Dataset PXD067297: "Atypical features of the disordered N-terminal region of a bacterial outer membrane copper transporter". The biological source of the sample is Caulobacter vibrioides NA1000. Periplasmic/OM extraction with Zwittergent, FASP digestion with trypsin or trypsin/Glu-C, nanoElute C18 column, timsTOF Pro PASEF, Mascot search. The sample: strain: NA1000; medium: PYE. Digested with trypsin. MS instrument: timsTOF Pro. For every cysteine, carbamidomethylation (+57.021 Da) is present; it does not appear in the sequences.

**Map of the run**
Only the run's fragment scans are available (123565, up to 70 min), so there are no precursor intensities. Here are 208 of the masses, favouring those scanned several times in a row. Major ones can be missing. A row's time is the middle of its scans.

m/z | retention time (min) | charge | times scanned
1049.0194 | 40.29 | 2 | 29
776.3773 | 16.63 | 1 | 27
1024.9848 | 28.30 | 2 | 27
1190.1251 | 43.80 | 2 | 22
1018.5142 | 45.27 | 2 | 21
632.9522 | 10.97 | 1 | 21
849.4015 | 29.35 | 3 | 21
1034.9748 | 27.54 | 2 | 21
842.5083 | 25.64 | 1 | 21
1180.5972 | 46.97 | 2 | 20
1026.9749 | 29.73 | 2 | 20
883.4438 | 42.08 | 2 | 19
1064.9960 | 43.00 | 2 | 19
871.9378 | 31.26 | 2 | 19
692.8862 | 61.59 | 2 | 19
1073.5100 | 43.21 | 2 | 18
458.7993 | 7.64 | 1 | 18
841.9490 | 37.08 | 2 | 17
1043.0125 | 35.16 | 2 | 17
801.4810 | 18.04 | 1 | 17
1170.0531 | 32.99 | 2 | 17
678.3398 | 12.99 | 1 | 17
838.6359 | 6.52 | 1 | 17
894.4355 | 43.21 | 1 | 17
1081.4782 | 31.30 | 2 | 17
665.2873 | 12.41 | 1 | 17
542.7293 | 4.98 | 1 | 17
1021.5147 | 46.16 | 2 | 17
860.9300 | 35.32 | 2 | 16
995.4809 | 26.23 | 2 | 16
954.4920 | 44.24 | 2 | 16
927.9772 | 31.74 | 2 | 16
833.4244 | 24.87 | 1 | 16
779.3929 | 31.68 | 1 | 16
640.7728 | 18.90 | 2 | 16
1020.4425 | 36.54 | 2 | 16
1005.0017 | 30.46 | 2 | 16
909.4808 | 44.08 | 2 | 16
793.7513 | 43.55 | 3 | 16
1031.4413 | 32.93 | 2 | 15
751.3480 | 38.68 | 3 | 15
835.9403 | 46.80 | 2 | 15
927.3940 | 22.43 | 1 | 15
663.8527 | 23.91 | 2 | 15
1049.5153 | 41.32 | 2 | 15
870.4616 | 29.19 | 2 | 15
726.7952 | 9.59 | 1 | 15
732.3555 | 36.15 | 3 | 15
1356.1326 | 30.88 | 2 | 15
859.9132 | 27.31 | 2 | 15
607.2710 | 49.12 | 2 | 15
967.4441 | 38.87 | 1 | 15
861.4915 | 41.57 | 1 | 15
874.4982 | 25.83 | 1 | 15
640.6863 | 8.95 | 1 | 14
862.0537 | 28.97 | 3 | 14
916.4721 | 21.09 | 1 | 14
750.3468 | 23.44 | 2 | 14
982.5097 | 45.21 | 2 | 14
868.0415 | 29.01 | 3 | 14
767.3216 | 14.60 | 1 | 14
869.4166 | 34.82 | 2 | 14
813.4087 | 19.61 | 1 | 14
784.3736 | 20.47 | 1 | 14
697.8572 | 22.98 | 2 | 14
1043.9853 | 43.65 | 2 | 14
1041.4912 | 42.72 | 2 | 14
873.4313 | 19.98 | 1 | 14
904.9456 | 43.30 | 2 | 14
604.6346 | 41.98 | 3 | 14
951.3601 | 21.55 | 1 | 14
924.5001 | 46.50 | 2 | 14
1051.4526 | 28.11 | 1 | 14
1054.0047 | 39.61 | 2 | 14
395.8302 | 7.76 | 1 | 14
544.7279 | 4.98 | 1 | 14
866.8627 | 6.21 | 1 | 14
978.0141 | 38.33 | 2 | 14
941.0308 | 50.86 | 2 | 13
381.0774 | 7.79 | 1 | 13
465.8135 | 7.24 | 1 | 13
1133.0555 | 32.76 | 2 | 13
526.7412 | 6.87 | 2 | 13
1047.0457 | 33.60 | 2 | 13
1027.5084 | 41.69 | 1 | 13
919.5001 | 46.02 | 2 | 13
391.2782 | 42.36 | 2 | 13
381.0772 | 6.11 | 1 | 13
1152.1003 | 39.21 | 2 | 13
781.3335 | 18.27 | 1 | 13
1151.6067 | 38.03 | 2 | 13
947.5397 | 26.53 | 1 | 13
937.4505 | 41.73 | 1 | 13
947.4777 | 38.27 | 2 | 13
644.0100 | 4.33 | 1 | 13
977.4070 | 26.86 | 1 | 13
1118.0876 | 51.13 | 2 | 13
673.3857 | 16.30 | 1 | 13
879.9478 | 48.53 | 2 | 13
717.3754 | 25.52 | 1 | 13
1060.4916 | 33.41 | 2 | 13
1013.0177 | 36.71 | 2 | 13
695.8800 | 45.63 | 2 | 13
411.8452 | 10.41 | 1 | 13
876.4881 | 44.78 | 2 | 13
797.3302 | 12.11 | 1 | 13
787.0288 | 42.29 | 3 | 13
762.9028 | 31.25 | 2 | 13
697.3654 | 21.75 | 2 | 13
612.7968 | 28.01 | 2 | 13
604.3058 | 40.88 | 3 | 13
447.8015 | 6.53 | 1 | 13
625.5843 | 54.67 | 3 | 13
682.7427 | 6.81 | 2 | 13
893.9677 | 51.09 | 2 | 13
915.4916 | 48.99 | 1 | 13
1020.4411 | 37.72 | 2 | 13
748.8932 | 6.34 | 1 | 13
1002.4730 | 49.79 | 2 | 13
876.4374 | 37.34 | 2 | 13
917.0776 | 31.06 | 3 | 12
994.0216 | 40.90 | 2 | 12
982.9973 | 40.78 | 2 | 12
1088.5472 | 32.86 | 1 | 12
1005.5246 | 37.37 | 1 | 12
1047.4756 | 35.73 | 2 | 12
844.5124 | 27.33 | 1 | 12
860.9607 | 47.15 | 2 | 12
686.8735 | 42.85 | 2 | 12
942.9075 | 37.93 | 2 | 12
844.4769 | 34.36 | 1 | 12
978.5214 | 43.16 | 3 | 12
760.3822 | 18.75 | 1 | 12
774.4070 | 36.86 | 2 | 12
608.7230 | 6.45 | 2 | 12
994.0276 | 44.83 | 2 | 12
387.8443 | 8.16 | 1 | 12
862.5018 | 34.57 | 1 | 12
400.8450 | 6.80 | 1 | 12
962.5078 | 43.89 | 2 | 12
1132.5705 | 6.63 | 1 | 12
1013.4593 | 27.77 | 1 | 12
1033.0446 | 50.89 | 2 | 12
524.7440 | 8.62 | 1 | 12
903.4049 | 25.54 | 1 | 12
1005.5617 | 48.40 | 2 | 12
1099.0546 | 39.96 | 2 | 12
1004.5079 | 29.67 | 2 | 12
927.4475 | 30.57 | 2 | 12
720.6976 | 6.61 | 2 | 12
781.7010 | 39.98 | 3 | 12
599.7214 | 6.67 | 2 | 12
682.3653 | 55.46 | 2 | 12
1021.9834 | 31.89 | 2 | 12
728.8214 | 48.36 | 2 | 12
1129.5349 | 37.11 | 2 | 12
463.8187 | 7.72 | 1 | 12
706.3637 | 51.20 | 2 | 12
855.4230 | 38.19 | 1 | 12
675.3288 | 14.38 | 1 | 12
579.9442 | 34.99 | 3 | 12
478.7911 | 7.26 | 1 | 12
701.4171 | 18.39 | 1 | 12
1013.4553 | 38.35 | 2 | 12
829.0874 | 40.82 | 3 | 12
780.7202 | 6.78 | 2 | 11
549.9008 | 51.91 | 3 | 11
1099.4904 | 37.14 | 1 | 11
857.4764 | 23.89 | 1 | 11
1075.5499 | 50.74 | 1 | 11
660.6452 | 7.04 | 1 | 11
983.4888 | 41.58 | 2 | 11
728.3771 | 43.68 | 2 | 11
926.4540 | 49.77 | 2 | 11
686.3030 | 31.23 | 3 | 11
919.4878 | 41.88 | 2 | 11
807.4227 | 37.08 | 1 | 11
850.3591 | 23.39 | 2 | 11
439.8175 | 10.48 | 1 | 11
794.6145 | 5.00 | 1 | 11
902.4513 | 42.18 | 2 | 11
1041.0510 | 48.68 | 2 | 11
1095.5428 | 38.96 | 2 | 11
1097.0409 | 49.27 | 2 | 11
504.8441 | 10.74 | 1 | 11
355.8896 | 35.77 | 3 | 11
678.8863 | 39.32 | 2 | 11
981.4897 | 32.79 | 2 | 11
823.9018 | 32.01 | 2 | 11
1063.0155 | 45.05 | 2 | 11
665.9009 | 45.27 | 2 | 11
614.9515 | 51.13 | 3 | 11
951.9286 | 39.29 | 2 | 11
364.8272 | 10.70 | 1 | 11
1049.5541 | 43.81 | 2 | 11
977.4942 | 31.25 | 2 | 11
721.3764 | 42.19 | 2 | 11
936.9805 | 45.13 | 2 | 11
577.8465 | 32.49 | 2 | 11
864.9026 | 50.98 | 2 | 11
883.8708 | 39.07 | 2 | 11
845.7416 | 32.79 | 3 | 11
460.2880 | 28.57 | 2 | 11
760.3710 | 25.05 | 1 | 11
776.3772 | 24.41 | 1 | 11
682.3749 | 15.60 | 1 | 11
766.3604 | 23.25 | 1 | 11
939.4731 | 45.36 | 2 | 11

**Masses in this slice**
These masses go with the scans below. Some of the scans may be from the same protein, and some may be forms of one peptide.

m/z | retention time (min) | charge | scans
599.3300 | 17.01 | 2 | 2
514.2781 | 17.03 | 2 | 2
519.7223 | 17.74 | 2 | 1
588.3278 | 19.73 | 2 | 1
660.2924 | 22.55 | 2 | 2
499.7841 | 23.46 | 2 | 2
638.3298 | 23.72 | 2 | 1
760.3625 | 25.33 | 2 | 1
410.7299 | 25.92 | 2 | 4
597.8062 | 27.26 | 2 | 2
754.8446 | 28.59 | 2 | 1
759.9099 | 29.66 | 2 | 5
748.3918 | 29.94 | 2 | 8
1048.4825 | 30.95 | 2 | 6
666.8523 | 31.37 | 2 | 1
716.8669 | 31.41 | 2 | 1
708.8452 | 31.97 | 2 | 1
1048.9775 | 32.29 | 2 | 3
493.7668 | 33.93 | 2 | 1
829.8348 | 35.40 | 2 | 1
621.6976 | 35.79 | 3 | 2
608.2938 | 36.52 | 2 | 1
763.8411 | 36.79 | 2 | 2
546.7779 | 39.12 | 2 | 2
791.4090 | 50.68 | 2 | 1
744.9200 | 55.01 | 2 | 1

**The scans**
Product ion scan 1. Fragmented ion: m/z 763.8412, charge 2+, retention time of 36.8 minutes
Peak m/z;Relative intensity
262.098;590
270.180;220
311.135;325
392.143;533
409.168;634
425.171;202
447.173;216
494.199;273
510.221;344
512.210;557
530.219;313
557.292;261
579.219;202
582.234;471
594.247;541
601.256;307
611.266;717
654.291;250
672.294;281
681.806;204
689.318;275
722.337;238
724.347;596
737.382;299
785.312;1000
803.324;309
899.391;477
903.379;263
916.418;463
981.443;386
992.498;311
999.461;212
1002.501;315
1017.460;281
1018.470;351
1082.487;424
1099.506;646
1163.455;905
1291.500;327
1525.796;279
Match: EAQNSAAMLTTFNE
Estimated probability: 99%
From: Dihydrolipoyllysine-residue succinyltransferase component of 2-oxoglutarate dehydrogenase complex (sucB, A0A0H3C529)
Annotation: 409.168 -> y3, 510.221 -> y4, 611.266 -> y5, 724.347 -> y6, 530.219 -> b5, 601.256 -> b6, 672.294 -> b7, 803.324 -> b8, 916.418 -> b9, 1017.460 -> b10, 392.143 -> y3-NH3, 594.247 -> y5-NH3, 311.135 -> b3-H2O, 425.171 -> b4-H2O, 512.210 -> b5-H2O, 654.291 -> b7-H2O, 785.312 -> b8-H2O, 899.391 -> b9-NH3, 999.461 -> b10-H2O, 1018.470 -> b10 iso1

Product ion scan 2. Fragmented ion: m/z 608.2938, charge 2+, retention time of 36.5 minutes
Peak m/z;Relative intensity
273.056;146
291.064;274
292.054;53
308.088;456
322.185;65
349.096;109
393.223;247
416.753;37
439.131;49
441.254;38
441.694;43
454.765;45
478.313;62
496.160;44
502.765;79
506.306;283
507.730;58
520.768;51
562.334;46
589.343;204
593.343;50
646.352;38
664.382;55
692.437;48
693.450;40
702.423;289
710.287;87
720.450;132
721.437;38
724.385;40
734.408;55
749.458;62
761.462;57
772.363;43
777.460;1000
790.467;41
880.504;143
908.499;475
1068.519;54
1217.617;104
Match: ALHALTLGMCE
Estimated probability: 99%
From: 3-hydroxyisobutyryl-CoA hydrolase (CCNA_01414, A0A0H3C7V7)
Annotation: 308.088 -> y2, 439.131 -> y3, 496.160 -> y4, 710.287 -> y6, 322.185 -> b3, 393.223 -> b4, 506.306 -> b5, 720.450 -> b7, 777.460 -> b8, 908.499 -> b9, 1068.519 -> b10, 589.343 -> b6-H2O, 702.423 -> b7-H2O, 478.313 -> a5, 880.504 -> a9, 349.096 -> GMC internal

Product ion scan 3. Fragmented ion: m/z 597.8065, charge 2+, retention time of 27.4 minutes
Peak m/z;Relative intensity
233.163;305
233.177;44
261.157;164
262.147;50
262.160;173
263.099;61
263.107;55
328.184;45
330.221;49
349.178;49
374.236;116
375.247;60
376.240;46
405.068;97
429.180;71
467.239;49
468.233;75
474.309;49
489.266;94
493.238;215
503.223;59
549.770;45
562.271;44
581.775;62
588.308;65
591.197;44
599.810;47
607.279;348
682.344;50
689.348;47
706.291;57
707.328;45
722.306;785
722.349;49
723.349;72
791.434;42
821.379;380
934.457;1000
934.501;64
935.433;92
Match: FIIVDNGSSSR
Estimated probability: 99%
From: Rhamnosyl transferase (CCNA_00497, A0A0H3C6Z5)
Annotation: 262.147 -> y2, 349.178 -> y3, 493.238 -> y5, 607.279 -> y6, 722.306 -> y7, 821.379 -> y8, 934.457 -> y9, 261.157 -> b2, 233.163 -> a2, 328.184 -> IVD internal

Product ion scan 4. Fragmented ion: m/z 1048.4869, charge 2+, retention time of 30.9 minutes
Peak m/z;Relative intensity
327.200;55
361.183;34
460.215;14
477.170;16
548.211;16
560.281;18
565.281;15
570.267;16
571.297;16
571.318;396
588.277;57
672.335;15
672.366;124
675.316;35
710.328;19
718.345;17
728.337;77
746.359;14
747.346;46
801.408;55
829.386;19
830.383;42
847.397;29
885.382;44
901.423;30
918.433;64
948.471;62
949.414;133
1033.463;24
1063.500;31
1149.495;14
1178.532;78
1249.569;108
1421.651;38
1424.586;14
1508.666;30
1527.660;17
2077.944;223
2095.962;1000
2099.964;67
Match: VVQTCSATADDFETPIDAR
Estimated probability: 99%
From: DNA-binding protein (CCNA_01430, A0A0H3C6I2)
Annotation: 361.183 -> y3, 571.318 -> y5, 672.366 -> y6, 801.408 -> y7, 948.471 -> y8, 1063.500 -> y9, 1178.532 -> y10, 1249.569 -> y11, 1421.651 -> y13, 1508.666 -> y14, 885.382 -> y16^2, 949.414 -> y17^2, 327.200 -> b3, 588.277 -> b5, 675.316 -> b6, 746.359 -> b7, 847.397 -> b8, 918.433 -> b9, 1033.463 -> b10, 1424.586 -> b13, 570.267 -> b5-H2O, 728.337 -> b7-H2O, 829.386 -> b8-H2O, 560.281 -> a5, 2095.962 -> precursor

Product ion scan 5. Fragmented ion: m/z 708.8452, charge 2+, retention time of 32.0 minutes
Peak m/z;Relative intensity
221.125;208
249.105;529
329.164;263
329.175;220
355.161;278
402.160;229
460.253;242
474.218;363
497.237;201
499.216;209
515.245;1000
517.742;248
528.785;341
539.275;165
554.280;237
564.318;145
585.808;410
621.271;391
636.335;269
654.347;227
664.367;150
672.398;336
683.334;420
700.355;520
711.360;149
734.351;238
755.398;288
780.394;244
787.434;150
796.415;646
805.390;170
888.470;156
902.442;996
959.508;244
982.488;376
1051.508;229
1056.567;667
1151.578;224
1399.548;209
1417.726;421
Match: ADINTPALGESVTE
Estimated probability: 90%
From: Dihydrolipoyllysine-residue succinyltransferase component of 2-oxoglutarate dehydrogenase complex (sucB, A0A0H3C529)
Annotation: 249.105 -> y2, 621.271 -> y6, 734.351 -> y7, 805.390 -> y8, 902.442 -> y9, 515.245 -> b5, 683.334 -> b7, 796.415 -> b8, 982.488 -> b10, 497.237 -> b5-H2O, 1051.508 -> b11-H2O

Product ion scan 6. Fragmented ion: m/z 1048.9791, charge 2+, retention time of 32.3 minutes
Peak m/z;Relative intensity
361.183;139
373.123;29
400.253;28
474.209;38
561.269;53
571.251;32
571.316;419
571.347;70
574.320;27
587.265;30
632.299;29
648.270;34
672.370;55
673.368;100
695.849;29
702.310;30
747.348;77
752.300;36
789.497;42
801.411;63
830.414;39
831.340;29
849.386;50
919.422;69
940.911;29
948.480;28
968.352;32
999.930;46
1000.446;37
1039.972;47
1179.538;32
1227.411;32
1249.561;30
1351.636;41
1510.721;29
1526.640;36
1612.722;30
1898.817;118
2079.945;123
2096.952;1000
Against scan 4, the neutral mass is about 0.98 Da heavier. Recurring here: scan 4's y3, y5, y6, y7, y8 and y11. Moved by the same mass: that scan's b9 to 919.422.
Match: VVQ[Deamidated]TCSATADDFETPIDAR
Estimated probability: 95%
From: DNA-binding protein (CCNA_01430, A0A0H3C6I2)
Annotation: 361.183 -> y3, 571.316 -> y5, 672.370 -> y6, 801.411 -> y7, 948.480 -> y8, 1249.561 -> y11, 1898.817 -> y17, 919.422 -> b9, 1526.640 -> b14, 940.911 -> y17-H2O^2, 571.251 -> b5-H2O, 1039.972 -> precursor-H2O^2, 2096.952 -> precursor

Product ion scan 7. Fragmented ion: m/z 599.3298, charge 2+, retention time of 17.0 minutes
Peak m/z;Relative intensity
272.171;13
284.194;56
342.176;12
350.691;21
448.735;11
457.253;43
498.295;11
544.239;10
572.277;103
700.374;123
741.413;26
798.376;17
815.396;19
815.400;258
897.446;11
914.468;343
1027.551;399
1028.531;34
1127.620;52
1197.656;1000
Match: AVIVDKDNAPR
Estimated probability: 99%
From: 3-hydroxyisobutyryl-CoA hydrolase (CCNA_01414, A0A0H3C7V7)
Annotation: 272.171 -> y2, 457.253 -> y4, 572.277 -> y5, 700.374 -> y6, 350.691 -> y6^2, 815.400 -> y7, 914.468 -> y8, 1027.551 -> y9, 284.194 -> b3, 498.295 -> b5, 741.413 -> b7, 342.176 -> y6-NH3^2, 798.376 -> y7-NH3, 897.446 -> y8-NH3, 448.735 -> y8-H2O^2, 1197.656 -> precursor

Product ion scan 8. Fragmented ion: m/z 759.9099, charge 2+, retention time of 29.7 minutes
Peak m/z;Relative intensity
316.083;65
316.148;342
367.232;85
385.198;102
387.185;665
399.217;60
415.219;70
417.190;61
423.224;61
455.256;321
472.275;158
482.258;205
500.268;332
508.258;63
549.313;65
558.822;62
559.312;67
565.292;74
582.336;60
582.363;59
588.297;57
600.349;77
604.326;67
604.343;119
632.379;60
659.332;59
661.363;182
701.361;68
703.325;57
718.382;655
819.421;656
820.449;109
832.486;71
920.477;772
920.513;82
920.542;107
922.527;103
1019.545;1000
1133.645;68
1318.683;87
Match: TVDAIVTTGGTGLTGR
Estimated probability: 99%
From: Molybdenum cofactor biosynthesis protein B (moaB, A0A0H3C3L0)
Annotation: 604.343 -> y6, 661.363 -> y7, 718.382 -> y8, 819.421 -> y9, 920.477 -> y10, 1019.545 -> y11, 1318.683 -> y14, 316.148 -> b3, 387.185 -> b4, 500.268 -> b5, 701.361 -> y8-NH3, 482.258 -> b5-H2O, 472.275 -> a5

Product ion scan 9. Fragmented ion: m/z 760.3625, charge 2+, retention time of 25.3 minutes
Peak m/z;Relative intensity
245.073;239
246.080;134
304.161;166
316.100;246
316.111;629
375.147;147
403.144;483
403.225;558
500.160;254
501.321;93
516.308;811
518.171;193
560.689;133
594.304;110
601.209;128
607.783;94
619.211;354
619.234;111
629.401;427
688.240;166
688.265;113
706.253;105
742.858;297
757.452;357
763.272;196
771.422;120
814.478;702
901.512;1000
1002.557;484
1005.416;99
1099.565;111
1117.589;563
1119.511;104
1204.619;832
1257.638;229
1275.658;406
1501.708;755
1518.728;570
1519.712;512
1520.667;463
Match: DEASDTSGQILVER
Estimated probability: 99%
From: Molybdenum cofactor biosynthesis protein B (moaB, A0A0H3C3L0)
Annotation: 304.161 -> y2, 403.225 -> y3, 516.308 -> y4, 629.401 -> y5, 757.452 -> y6, 814.478 -> y7, 901.512 -> y8, 1002.557 -> y9, 1117.589 -> y10, 1204.619 -> y11, 1275.658 -> y12, 245.073 -> b2, 316.111 -> b3, 403.144 -> b4, 518.171 -> b5, 619.211 -> b6, 706.253 -> b7, 763.272 -> b8, 1099.565 -> y10-H2O, 594.304 -> y11-NH3^2, 1257.638 -> y12-H2O, 500.160 -> b5-H2O, 601.209 -> b6-H2O, 688.240 -> b7-H2O, 375.147 -> a4, 1519.712 -> precursor

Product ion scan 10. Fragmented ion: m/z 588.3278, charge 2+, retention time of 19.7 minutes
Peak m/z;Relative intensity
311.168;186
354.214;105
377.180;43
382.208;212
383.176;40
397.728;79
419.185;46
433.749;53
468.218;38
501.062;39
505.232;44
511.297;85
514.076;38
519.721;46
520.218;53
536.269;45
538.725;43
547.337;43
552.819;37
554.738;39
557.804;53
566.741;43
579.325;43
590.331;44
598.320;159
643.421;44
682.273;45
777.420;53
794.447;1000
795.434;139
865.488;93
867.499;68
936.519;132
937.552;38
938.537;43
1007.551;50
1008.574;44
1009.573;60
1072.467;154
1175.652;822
Match: APAAAPVSPAPAR
Estimated probability: 99%
From: Dihydrolipoyllysine-residue succinyltransferase component of 2-oxoglutarate dehydrogenase complex (sucB, A0A0H3C529)
Annotation: 511.297 -> y5, 598.320 -> y6, 794.447 -> y8, 397.728 -> y8^2, 865.488 -> y9, 936.519 -> y10, 1007.551 -> y11, 552.819 -> y12^2, 311.168 -> b4, 382.208 -> b5, 777.420 -> y8-NH3, 354.214 -> a5, 579.325 -> precursor-H2O^2, 1175.652 -> precursor

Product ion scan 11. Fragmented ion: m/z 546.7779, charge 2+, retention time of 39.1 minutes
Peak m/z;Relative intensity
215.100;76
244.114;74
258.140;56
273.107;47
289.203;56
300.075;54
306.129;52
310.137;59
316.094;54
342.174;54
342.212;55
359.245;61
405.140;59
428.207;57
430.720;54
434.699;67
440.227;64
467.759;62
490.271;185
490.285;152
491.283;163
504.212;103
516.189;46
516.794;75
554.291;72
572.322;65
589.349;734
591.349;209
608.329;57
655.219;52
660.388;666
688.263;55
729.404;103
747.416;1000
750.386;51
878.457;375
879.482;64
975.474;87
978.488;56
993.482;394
Match: VDMSAVMALR
Estimated probability: 99%
From: Dihydrolipoyllysine-residue succinyltransferase component of 2-oxoglutarate dehydrogenase complex (sucB, A0A0H3C529)
Annotation: 359.245 -> y3, 490.285 -> y4, 589.349 -> y5, 660.388 -> y6, 747.416 -> y7, 878.457 -> y8, 993.482 -> y9, 215.100 -> b2, 504.212 -> b5, 342.212 -> y3-NH3, 572.322 -> y5-NH3, 729.404 -> y7-H2O, 430.720 -> y8-H2O^2, 975.474 -> y9-H2O

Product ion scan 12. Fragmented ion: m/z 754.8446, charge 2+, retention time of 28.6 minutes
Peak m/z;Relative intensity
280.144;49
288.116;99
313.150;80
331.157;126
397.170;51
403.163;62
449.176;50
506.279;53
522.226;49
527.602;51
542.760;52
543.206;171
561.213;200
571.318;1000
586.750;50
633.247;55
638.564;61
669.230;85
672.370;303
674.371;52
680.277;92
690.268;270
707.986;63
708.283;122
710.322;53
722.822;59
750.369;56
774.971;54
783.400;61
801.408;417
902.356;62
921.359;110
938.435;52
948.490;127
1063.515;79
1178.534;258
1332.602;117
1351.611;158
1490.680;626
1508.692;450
Compared with scan 4, this peptide measures about 587.28 Da lighter. Recurring here: scan 4's y5, y6, y7, y8, y9 and y10. Shifted by that mass: that scan's b9 to 331.157 (b4 here).
Match: SATADDFETPIDAR
Estimated probability: 90%
From: DNA-binding protein (CCNA_01430, A0A0H3C6I2)
Annotation: 571.318 -> y5, 672.370 -> y6, 801.408 -> y7, 948.490 -> y8, 1063.515 -> y9, 1178.534 -> y10, 331.157 -> b4, 561.213 -> b6, 708.283 -> b7, 783.400 -> y7-H2O, 1332.602 -> y12-H2O, 313.150 -> b4-H2O, 543.206 -> b6-H2O, 690.268 -> b7-H2O, 1508.692 -> precursor

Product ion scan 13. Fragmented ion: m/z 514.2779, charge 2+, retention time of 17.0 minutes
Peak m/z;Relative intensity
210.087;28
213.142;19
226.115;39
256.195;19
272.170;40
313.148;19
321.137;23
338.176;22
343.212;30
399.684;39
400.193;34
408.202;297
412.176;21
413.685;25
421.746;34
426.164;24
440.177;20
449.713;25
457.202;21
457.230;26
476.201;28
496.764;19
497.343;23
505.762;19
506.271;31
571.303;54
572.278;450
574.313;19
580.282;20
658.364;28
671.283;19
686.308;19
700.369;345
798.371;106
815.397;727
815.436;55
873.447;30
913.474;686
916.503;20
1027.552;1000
Compared with scan 7, this peptide measures about 170.10 Da lighter. Shared peaks include scan 7's y2, y5, y6 and y7. Moved by the same mass: scan 7's b7 to 571.303 (b5 here).
Match: IVDKDNAPR
Estimated probability: 99%
From: 3-hydroxyisobutyryl-CoA hydrolase (CCNA_01414, A0A0H3C7V7)
Annotation: 272.170 -> y2, 343.212 -> y3, 572.278 -> y5, 700.369 -> y6, 815.397 -> y7, 408.202 -> y7^2, 571.303 -> b5, 798.371 -> y7-NH3, 399.684 -> y7-NH3^2, 505.762 -> precursor-NH3^2, 1027.552 -> precursor

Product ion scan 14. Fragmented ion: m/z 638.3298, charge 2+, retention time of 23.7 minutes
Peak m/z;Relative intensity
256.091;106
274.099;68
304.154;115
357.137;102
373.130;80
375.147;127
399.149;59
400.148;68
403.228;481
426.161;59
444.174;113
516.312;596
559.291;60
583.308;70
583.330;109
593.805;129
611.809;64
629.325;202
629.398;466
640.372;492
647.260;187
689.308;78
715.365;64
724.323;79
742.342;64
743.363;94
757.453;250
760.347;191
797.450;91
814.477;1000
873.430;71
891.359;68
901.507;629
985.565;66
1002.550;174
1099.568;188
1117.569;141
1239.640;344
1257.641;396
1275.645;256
Compared with scan 9, the neutral mass is about 244.07 Da lighter. Recurring here: that scan's y3, y4, y5, y6, y7, y8, y9 and y10. Shifted by that mass: scan 9's b5 to 274.099 (b3 here), b6 to 375.147 (b4 here).
Match: ASDTSGQILVER
Estimated probability: 99%
From: Molybdenum cofactor biosynthesis protein B (moaB, A0A0H3C3L0)
Annotation: 403.228 -> y3, 516.312 -> y4, 629.398 -> y5, 757.453 -> y6, 814.477 -> y7, 901.507 -> y8, 1002.550 -> y9, 1117.569 -> y10, 559.291 -> y10^2, 274.099 -> b3, 375.147 -> b4, 647.260 -> b7, 760.347 -> b8, 873.430 -> b9, 797.450 -> y7-NH3, 1099.568 -> y10-H2O, 593.805 -> y11-H2O^2, 256.091 -> b3-H2O, 357.137 -> b4-H2O, 444.174 -> b5-H2O, 742.342 -> b8-H2O, 629.325 -> precursor-H2O^2, 1275.645 -> precursor

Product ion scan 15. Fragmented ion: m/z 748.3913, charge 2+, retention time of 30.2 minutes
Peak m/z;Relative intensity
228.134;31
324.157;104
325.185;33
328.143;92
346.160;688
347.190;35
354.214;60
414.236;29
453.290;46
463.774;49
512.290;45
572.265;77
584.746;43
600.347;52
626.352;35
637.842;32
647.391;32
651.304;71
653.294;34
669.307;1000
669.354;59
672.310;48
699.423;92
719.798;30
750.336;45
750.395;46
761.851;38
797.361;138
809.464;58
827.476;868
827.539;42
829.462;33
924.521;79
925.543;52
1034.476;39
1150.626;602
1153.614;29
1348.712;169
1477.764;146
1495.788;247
Match: KPGAVFVQPPEPTE
Estimated probability: 99%
From: DNA-binding protein (CCNA_01430, A0A0H3C6I2)
Annotation: 346.160 -> y3, 572.265 -> y5, 669.307 -> y6, 797.361 -> y7, 354.214 -> b4, 453.290 -> b5, 600.347 -> b6, 699.423 -> b7, 827.476 -> b8, 414.236 -> b8^2, 924.521 -> b9, 1150.626 -> b11, 1348.712 -> b13, 651.304 -> y6-H2O, 809.464 -> b8-H2O, 228.134 -> VQ internal, 324.157 -> PPE internal, 325.185 -> VQP internal

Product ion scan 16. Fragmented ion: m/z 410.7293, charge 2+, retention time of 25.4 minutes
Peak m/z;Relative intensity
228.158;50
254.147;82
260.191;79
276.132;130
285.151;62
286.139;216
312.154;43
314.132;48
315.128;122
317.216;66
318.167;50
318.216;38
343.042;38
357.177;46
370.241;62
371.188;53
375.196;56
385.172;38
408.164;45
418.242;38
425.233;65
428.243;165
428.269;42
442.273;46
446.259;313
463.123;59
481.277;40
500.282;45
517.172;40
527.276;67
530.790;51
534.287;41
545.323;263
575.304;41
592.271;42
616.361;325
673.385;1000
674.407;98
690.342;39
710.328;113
Match: FGAVEGLK
Estimated probability: 99%
From: 3-hydroxyisobutyryl-CoA hydrolase (CCNA_01414, A0A0H3C7V7)
Annotation: 260.191 -> y2, 317.216 -> y3, 446.259 -> y4, 545.323 -> y5, 616.361 -> y6, 673.385 -> y7, 276.132 -> b3, 375.196 -> b4, 428.243 -> y4-H2O, 286.139 -> VEG internal, 357.177 -> GAVE internal

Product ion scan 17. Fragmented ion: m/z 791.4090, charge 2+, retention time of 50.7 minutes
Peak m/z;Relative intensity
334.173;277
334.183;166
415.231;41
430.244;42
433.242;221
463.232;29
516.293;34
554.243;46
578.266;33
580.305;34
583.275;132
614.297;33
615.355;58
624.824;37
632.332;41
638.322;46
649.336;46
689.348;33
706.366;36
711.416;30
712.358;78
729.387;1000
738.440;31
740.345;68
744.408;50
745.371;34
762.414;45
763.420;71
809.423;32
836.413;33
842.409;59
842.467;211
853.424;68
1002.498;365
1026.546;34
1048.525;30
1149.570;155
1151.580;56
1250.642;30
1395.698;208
Match: SVFVFCLPGSNGAVK
Estimated probability: 99%
From: Molybdenum cofactor biosynthesis protein B (moaB, A0A0H3C3L0)
Annotation: 632.332 -> y7, 729.387 -> y8, 842.467 -> y9, 1002.498 -> y10, 1149.570 -> y11, 624.824 -> y12^2, 1395.698 -> y13, 334.173 -> b3, 433.242 -> b4, 580.305 -> b5, 740.345 -> b6, 853.424 -> b7, 712.358 -> y8-NH3, 689.348 -> y13-H2O^2, 415.231 -> b4-H2O, 554.243 -> FVFC internal

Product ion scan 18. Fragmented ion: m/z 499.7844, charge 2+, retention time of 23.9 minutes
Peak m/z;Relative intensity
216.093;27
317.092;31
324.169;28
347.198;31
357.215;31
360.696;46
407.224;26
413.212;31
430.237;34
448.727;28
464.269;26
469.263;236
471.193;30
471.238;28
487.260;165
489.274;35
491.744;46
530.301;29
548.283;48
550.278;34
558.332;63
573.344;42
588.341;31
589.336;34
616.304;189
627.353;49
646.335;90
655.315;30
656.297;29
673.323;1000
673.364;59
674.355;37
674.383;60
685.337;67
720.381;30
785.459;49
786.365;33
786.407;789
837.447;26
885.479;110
Match: LVIGEGPSAR
Estimated probability: 99%
From: Holliday junction branch migration complex subunit RuvB (ruvB, B8H454)
Annotation: 430.237 -> y4, 487.260 -> y5, 616.304 -> y6, 673.323 -> y7, 786.407 -> y8, 885.479 -> y9, 413.212 -> y4-NH3, 655.315 -> y7-H2O, 656.297 -> y7-NH3

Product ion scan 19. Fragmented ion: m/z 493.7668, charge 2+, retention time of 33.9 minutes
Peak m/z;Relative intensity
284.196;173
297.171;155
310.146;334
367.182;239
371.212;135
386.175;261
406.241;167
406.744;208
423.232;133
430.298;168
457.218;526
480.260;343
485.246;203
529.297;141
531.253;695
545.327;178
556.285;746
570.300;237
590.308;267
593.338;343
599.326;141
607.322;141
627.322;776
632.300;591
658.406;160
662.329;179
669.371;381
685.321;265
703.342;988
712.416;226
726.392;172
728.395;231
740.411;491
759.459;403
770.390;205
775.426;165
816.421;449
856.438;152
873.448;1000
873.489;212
Match: LGIATHFVE
Estimated probability: 99%
From: 3-hydroxyisobutyryl-CoA hydrolase (CCNA_01414, A0A0H3C7V7)
Annotation: 531.253 -> y4, 632.300 -> y5, 703.342 -> y6, 816.421 -> y7, 873.448 -> y8, 284.196 -> b3, 593.338 -> b6, 297.171 -> b6^2, 740.411 -> b7, 685.321 -> y6-H2O, 712.416 -> a7, 485.246 -> precursor-NH3^2, 423.232 -> IATH internal, 457.218 -> ATHF internal

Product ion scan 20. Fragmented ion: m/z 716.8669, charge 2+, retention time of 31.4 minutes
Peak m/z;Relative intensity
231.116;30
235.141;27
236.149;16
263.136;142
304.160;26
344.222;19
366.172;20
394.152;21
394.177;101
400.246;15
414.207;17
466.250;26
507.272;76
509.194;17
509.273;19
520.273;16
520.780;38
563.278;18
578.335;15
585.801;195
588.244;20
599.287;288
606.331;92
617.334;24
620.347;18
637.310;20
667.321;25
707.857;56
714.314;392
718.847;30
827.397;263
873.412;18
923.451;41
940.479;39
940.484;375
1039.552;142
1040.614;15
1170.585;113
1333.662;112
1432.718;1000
Match: VYMVLIDHTGER
Estimated probability: 99%
From: 3-hydroxyisobutyryl-CoA hydrolase (CCNA_01414, A0A0H3C7V7)
Annotation: 304.160 -> y2, 599.287 -> y5, 714.314 -> y6, 827.397 -> y7, 414.207 -> y7^2, 940.484 -> y8, 1039.552 -> y9, 520.273 -> y9^2, 1170.585 -> y10, 585.801 -> y10^2, 1333.662 -> y11, 667.321 -> y11^2, 263.136 -> b2, 394.177 -> b3, 606.331 -> b5, 923.451 -> y8-NH3, 235.141 -> a2, 578.335 -> a5, 707.857 -> precursor-H2O^2, 1432.718 -> precursor, 231.116 -> MV internal

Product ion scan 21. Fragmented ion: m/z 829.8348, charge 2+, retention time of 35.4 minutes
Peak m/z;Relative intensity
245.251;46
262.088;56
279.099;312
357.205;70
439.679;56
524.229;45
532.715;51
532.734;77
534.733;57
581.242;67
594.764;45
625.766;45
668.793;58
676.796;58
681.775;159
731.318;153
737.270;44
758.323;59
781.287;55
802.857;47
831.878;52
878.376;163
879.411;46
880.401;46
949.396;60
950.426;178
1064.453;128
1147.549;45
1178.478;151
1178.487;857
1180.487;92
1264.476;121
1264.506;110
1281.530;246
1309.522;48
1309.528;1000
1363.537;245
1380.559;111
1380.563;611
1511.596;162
Match: RGAAMEDFADNMAME
Estimated probability: 99%
From: 3-hydroxyisobutyryl-CoA hydrolase (CCNA_01414, A0A0H3C7V7)
Annotation: 279.099 -> y2, 781.287 -> y7, 731.318 -> b7, 878.376 -> b8, 1064.453 -> b10, 532.734 -> b10^2, 1178.487 -> b11, 1309.528 -> b12, 1380.563 -> b13, 1511.596 -> b14, 581.242 -> b11-NH3^2, 1363.537 -> b13-NH3, 681.775 -> b13-H2O^2, 1281.530 -> a12

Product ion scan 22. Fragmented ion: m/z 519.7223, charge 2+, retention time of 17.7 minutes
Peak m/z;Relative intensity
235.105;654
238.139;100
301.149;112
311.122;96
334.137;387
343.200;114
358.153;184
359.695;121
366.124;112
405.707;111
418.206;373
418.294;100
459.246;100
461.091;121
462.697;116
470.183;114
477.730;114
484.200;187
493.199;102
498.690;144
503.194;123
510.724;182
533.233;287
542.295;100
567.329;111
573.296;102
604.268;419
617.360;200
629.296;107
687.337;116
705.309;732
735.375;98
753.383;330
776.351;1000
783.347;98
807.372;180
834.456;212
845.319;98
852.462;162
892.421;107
Match: DFATADGADR
Estimated probability: 90%
From: Holliday junction branch migration complex subunit RuvB (ruvB, B8H454)
Annotation: 418.206 -> y4, 533.233 -> y5, 604.268 -> y6, 705.309 -> y7, 776.351 -> y8, 334.137 -> b3, 235.105 -> a2, 510.724 -> precursor-H2O^2

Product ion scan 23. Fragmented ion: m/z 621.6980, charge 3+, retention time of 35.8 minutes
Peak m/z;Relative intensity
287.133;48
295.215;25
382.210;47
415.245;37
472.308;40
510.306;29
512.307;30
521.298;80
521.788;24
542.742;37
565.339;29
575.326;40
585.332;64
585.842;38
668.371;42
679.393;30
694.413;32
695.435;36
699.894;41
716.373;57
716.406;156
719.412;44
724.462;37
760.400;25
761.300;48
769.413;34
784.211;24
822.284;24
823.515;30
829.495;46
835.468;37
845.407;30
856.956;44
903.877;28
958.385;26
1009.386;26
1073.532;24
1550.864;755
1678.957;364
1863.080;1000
Match: ALKPGGGIKPDLPFTPVR
Estimated probability: 60%
From: Molybdenum cofactor biosynthesis protein B (moaB, A0A0H3C3L0), if the peptide is right
Annotation: 716.406 -> y6, 829.495 -> y7, 415.245 -> y7^2, 521.298 -> y9^2, 585.332 -> y10^2, 1550.864 -> y15, 1678.957 -> y16, 694.413 -> b8, 295.215 -> b3-H2O, 565.339 -> b12-H2O^2, 1863.080 -> precursor, 382.210 -> PGGGI internal

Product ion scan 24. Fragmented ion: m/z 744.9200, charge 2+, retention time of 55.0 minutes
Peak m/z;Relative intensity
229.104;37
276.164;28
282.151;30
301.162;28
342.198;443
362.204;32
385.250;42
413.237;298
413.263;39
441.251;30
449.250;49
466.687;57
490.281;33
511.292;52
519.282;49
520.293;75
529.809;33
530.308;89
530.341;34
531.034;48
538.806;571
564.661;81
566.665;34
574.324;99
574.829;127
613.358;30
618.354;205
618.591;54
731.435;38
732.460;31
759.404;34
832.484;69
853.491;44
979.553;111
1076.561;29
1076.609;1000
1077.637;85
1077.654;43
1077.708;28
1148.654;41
Match: IDLAPFTLVAATTR
Estimated probability: 99%
From: Holliday junction branch migration complex subunit RuvB (ruvB, B8H454)
Annotation: 276.164 -> y2, 519.282 -> y5, 618.354 -> y6, 731.435 -> y7, 832.484 -> y8, 979.553 -> y9, 490.281 -> y9^2, 1076.609 -> y10, 538.806 -> y10^2, 574.324 -> y11^2, 342.198 -> b3, 413.237 -> b4, 362.204 -> FTL internal, 574.829 -> y11^2 iso1

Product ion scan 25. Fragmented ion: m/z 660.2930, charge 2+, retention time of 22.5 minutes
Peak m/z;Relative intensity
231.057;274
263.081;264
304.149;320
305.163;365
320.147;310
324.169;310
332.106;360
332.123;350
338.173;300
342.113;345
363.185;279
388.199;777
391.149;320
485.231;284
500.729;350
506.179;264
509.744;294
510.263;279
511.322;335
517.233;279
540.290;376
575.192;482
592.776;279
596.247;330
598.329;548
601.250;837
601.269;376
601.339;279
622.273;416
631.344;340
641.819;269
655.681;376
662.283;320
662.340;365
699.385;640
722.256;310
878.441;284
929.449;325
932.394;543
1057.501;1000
Match: KMGAPLTDDGADE
Estimated probability: 99%
From: Holliday junction branch migration complex subunit RuvB (ruvB, B8H454)
Annotation: 391.149 -> y4, 506.179 -> y5, 722.256 -> y7, 932.394 -> y9, 388.199 -> b4, 699.385 -> b7, 929.449 -> b9, 1057.501 -> b11, 485.231 -> b10-NH3^2

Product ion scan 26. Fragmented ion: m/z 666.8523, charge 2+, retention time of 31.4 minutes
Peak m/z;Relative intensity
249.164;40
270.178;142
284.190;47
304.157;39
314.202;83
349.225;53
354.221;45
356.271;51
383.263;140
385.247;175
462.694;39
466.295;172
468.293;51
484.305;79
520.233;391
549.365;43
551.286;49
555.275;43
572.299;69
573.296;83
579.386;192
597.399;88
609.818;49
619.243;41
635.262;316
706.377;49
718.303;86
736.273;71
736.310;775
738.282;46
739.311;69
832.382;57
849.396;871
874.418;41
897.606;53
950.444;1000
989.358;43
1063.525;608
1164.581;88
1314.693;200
Match: VAVLTITDTRDE
Estimated probability: 99%
From: Molybdenum cofactor biosynthesis protein B (moaB, A0A0H3C3L0)
Annotation: 520.233 -> y4, 635.262 -> y5, 736.310 -> y6, 849.396 -> y7, 950.444 -> y8, 1063.525 -> y9, 270.178 -> b3, 383.263 -> b4, 484.305 -> b5, 597.399 -> b6, 718.303 -> y6-H2O, 832.382 -> y7-NH3, 573.296 -> y10-NH3^2, 466.295 -> b5-H2O, 579.386 -> b6-H2O, 385.247 -> AVLT internal

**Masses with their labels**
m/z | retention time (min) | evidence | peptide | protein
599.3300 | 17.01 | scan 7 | AVIVDKDNAPR | 3-hydroxyisobutyryl-CoA hydrolase (A0A0H3C7V7)
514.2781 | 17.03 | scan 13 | IVDKDNAPR | 3-hydroxyisobutyryl-CoA hydrolase (A0A0H3C7V7)
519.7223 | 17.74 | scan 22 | DFATADGADR | ruvB
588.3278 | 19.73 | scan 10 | APAAAPVSPAPAR | sucB
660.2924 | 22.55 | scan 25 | KMGAPLTDDGADE | ruvB
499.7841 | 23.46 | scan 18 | LVIGEGPSAR | ruvB
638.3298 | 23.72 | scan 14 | ASDTSGQILVER | moaB
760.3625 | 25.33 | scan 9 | DEASDTSGQILVER | moaB
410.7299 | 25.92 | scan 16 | FGAVEGLK | 3-hydroxyisobutyryl-CoA hydrolase (A0A0H3C7V7)
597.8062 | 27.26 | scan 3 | FIIVDNGSSSR | Rhamnosyl transferase (A0A0H3C6Z5)
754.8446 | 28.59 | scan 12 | SATADDFETPIDAR | DNA-binding protein (A0A0H3C6I2)
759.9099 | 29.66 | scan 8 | TVDAIVTTGGTGLTGR | moaB
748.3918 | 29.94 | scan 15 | KPGAVFVQPPEPTE | DNA-binding protein (A0A0H3C6I2)
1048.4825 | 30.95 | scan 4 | VVQTCSATADDFETPIDAR | DNA-binding protein (A0A0H3C6I2)
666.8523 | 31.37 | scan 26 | VAVLTITDTRDE | moaB
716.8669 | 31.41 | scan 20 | VYMVLIDHTGER | 3-hydroxyisobutyryl-CoA hydrolase (A0A0H3C7V7)
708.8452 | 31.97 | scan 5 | ADINTPALGESVTE | sucB
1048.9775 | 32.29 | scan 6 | VVQ[Deamidated]TCSATADDFETPIDAR | DNA-binding protein (A0A0H3C6I2)
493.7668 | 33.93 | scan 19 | LGIATHFVE | 3-hydroxyisobutyryl-CoA hydrolase (A0A0H3C7V7)
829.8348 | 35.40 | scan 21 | RGAAMEDFADNMAME | 3-hydroxyisobutyryl-CoA hydrolase (A0A0H3C7V7)
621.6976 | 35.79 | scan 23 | ALKPGGGIKPDLPFTPVR (uncertain) | moaB, if the peptide is right
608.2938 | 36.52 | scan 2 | ALHALTLGMCE | 3-hydroxyisobutyryl-CoA hydrolase (A0A0H3C7V7)
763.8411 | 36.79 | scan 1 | EAQNSAAMLTTFNE | sucB
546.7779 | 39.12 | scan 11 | VDMSAVMALR | sucB
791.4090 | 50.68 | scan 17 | SVFVFCLPGSNGAVK | moaB
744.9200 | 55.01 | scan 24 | IDLAPFTLVAATTR | ruvB

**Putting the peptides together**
- Scans 1, 5, 10 and 11: 4 peptides of Dihydrolipoyllysine-residue succinyltransferase component of 2-oxoglutarate dehydrogenase complex (sucB, A0A0H3C529). These scans cover residues 2-15, 108-120 and 191-214 of its 402 residues.
- Scans 2, 7, 13, 16, 19, 20 and 21: 7 peptides of 3-hydroxyisobutyryl-CoA hydrolase (CCNA_01414, A0A0H3C7V7). These scans cover residues 25-35, 50-61, 179-195, 276-290 and 309-319 of its 350 residues.
- Scans 4, 6, 12 and 15: 3 peptides of DNA-binding protein (CCNA_01430, A0A0H3C6I2). These scans cover residues 72-90 and 149-162 of its 179 residues.
- Scans 8, 9, 14, 17 and 26: 5 peptides of Molybdenum cofactor biosynthesis protein B (moaB, A0A0H3C3L0). These scans cover residues 22-45, 78-93 and 139-153 of its 183 residues. Scan 23 may belong here too.
- Scans 18, 22, 24 and 25: 4 peptides of Holliday junction branch migration complex subunit RuvB (ruvB, B8H454). These scans cover residues 135-144, 148-161, 197-209 and 230-239 of its 346 residues.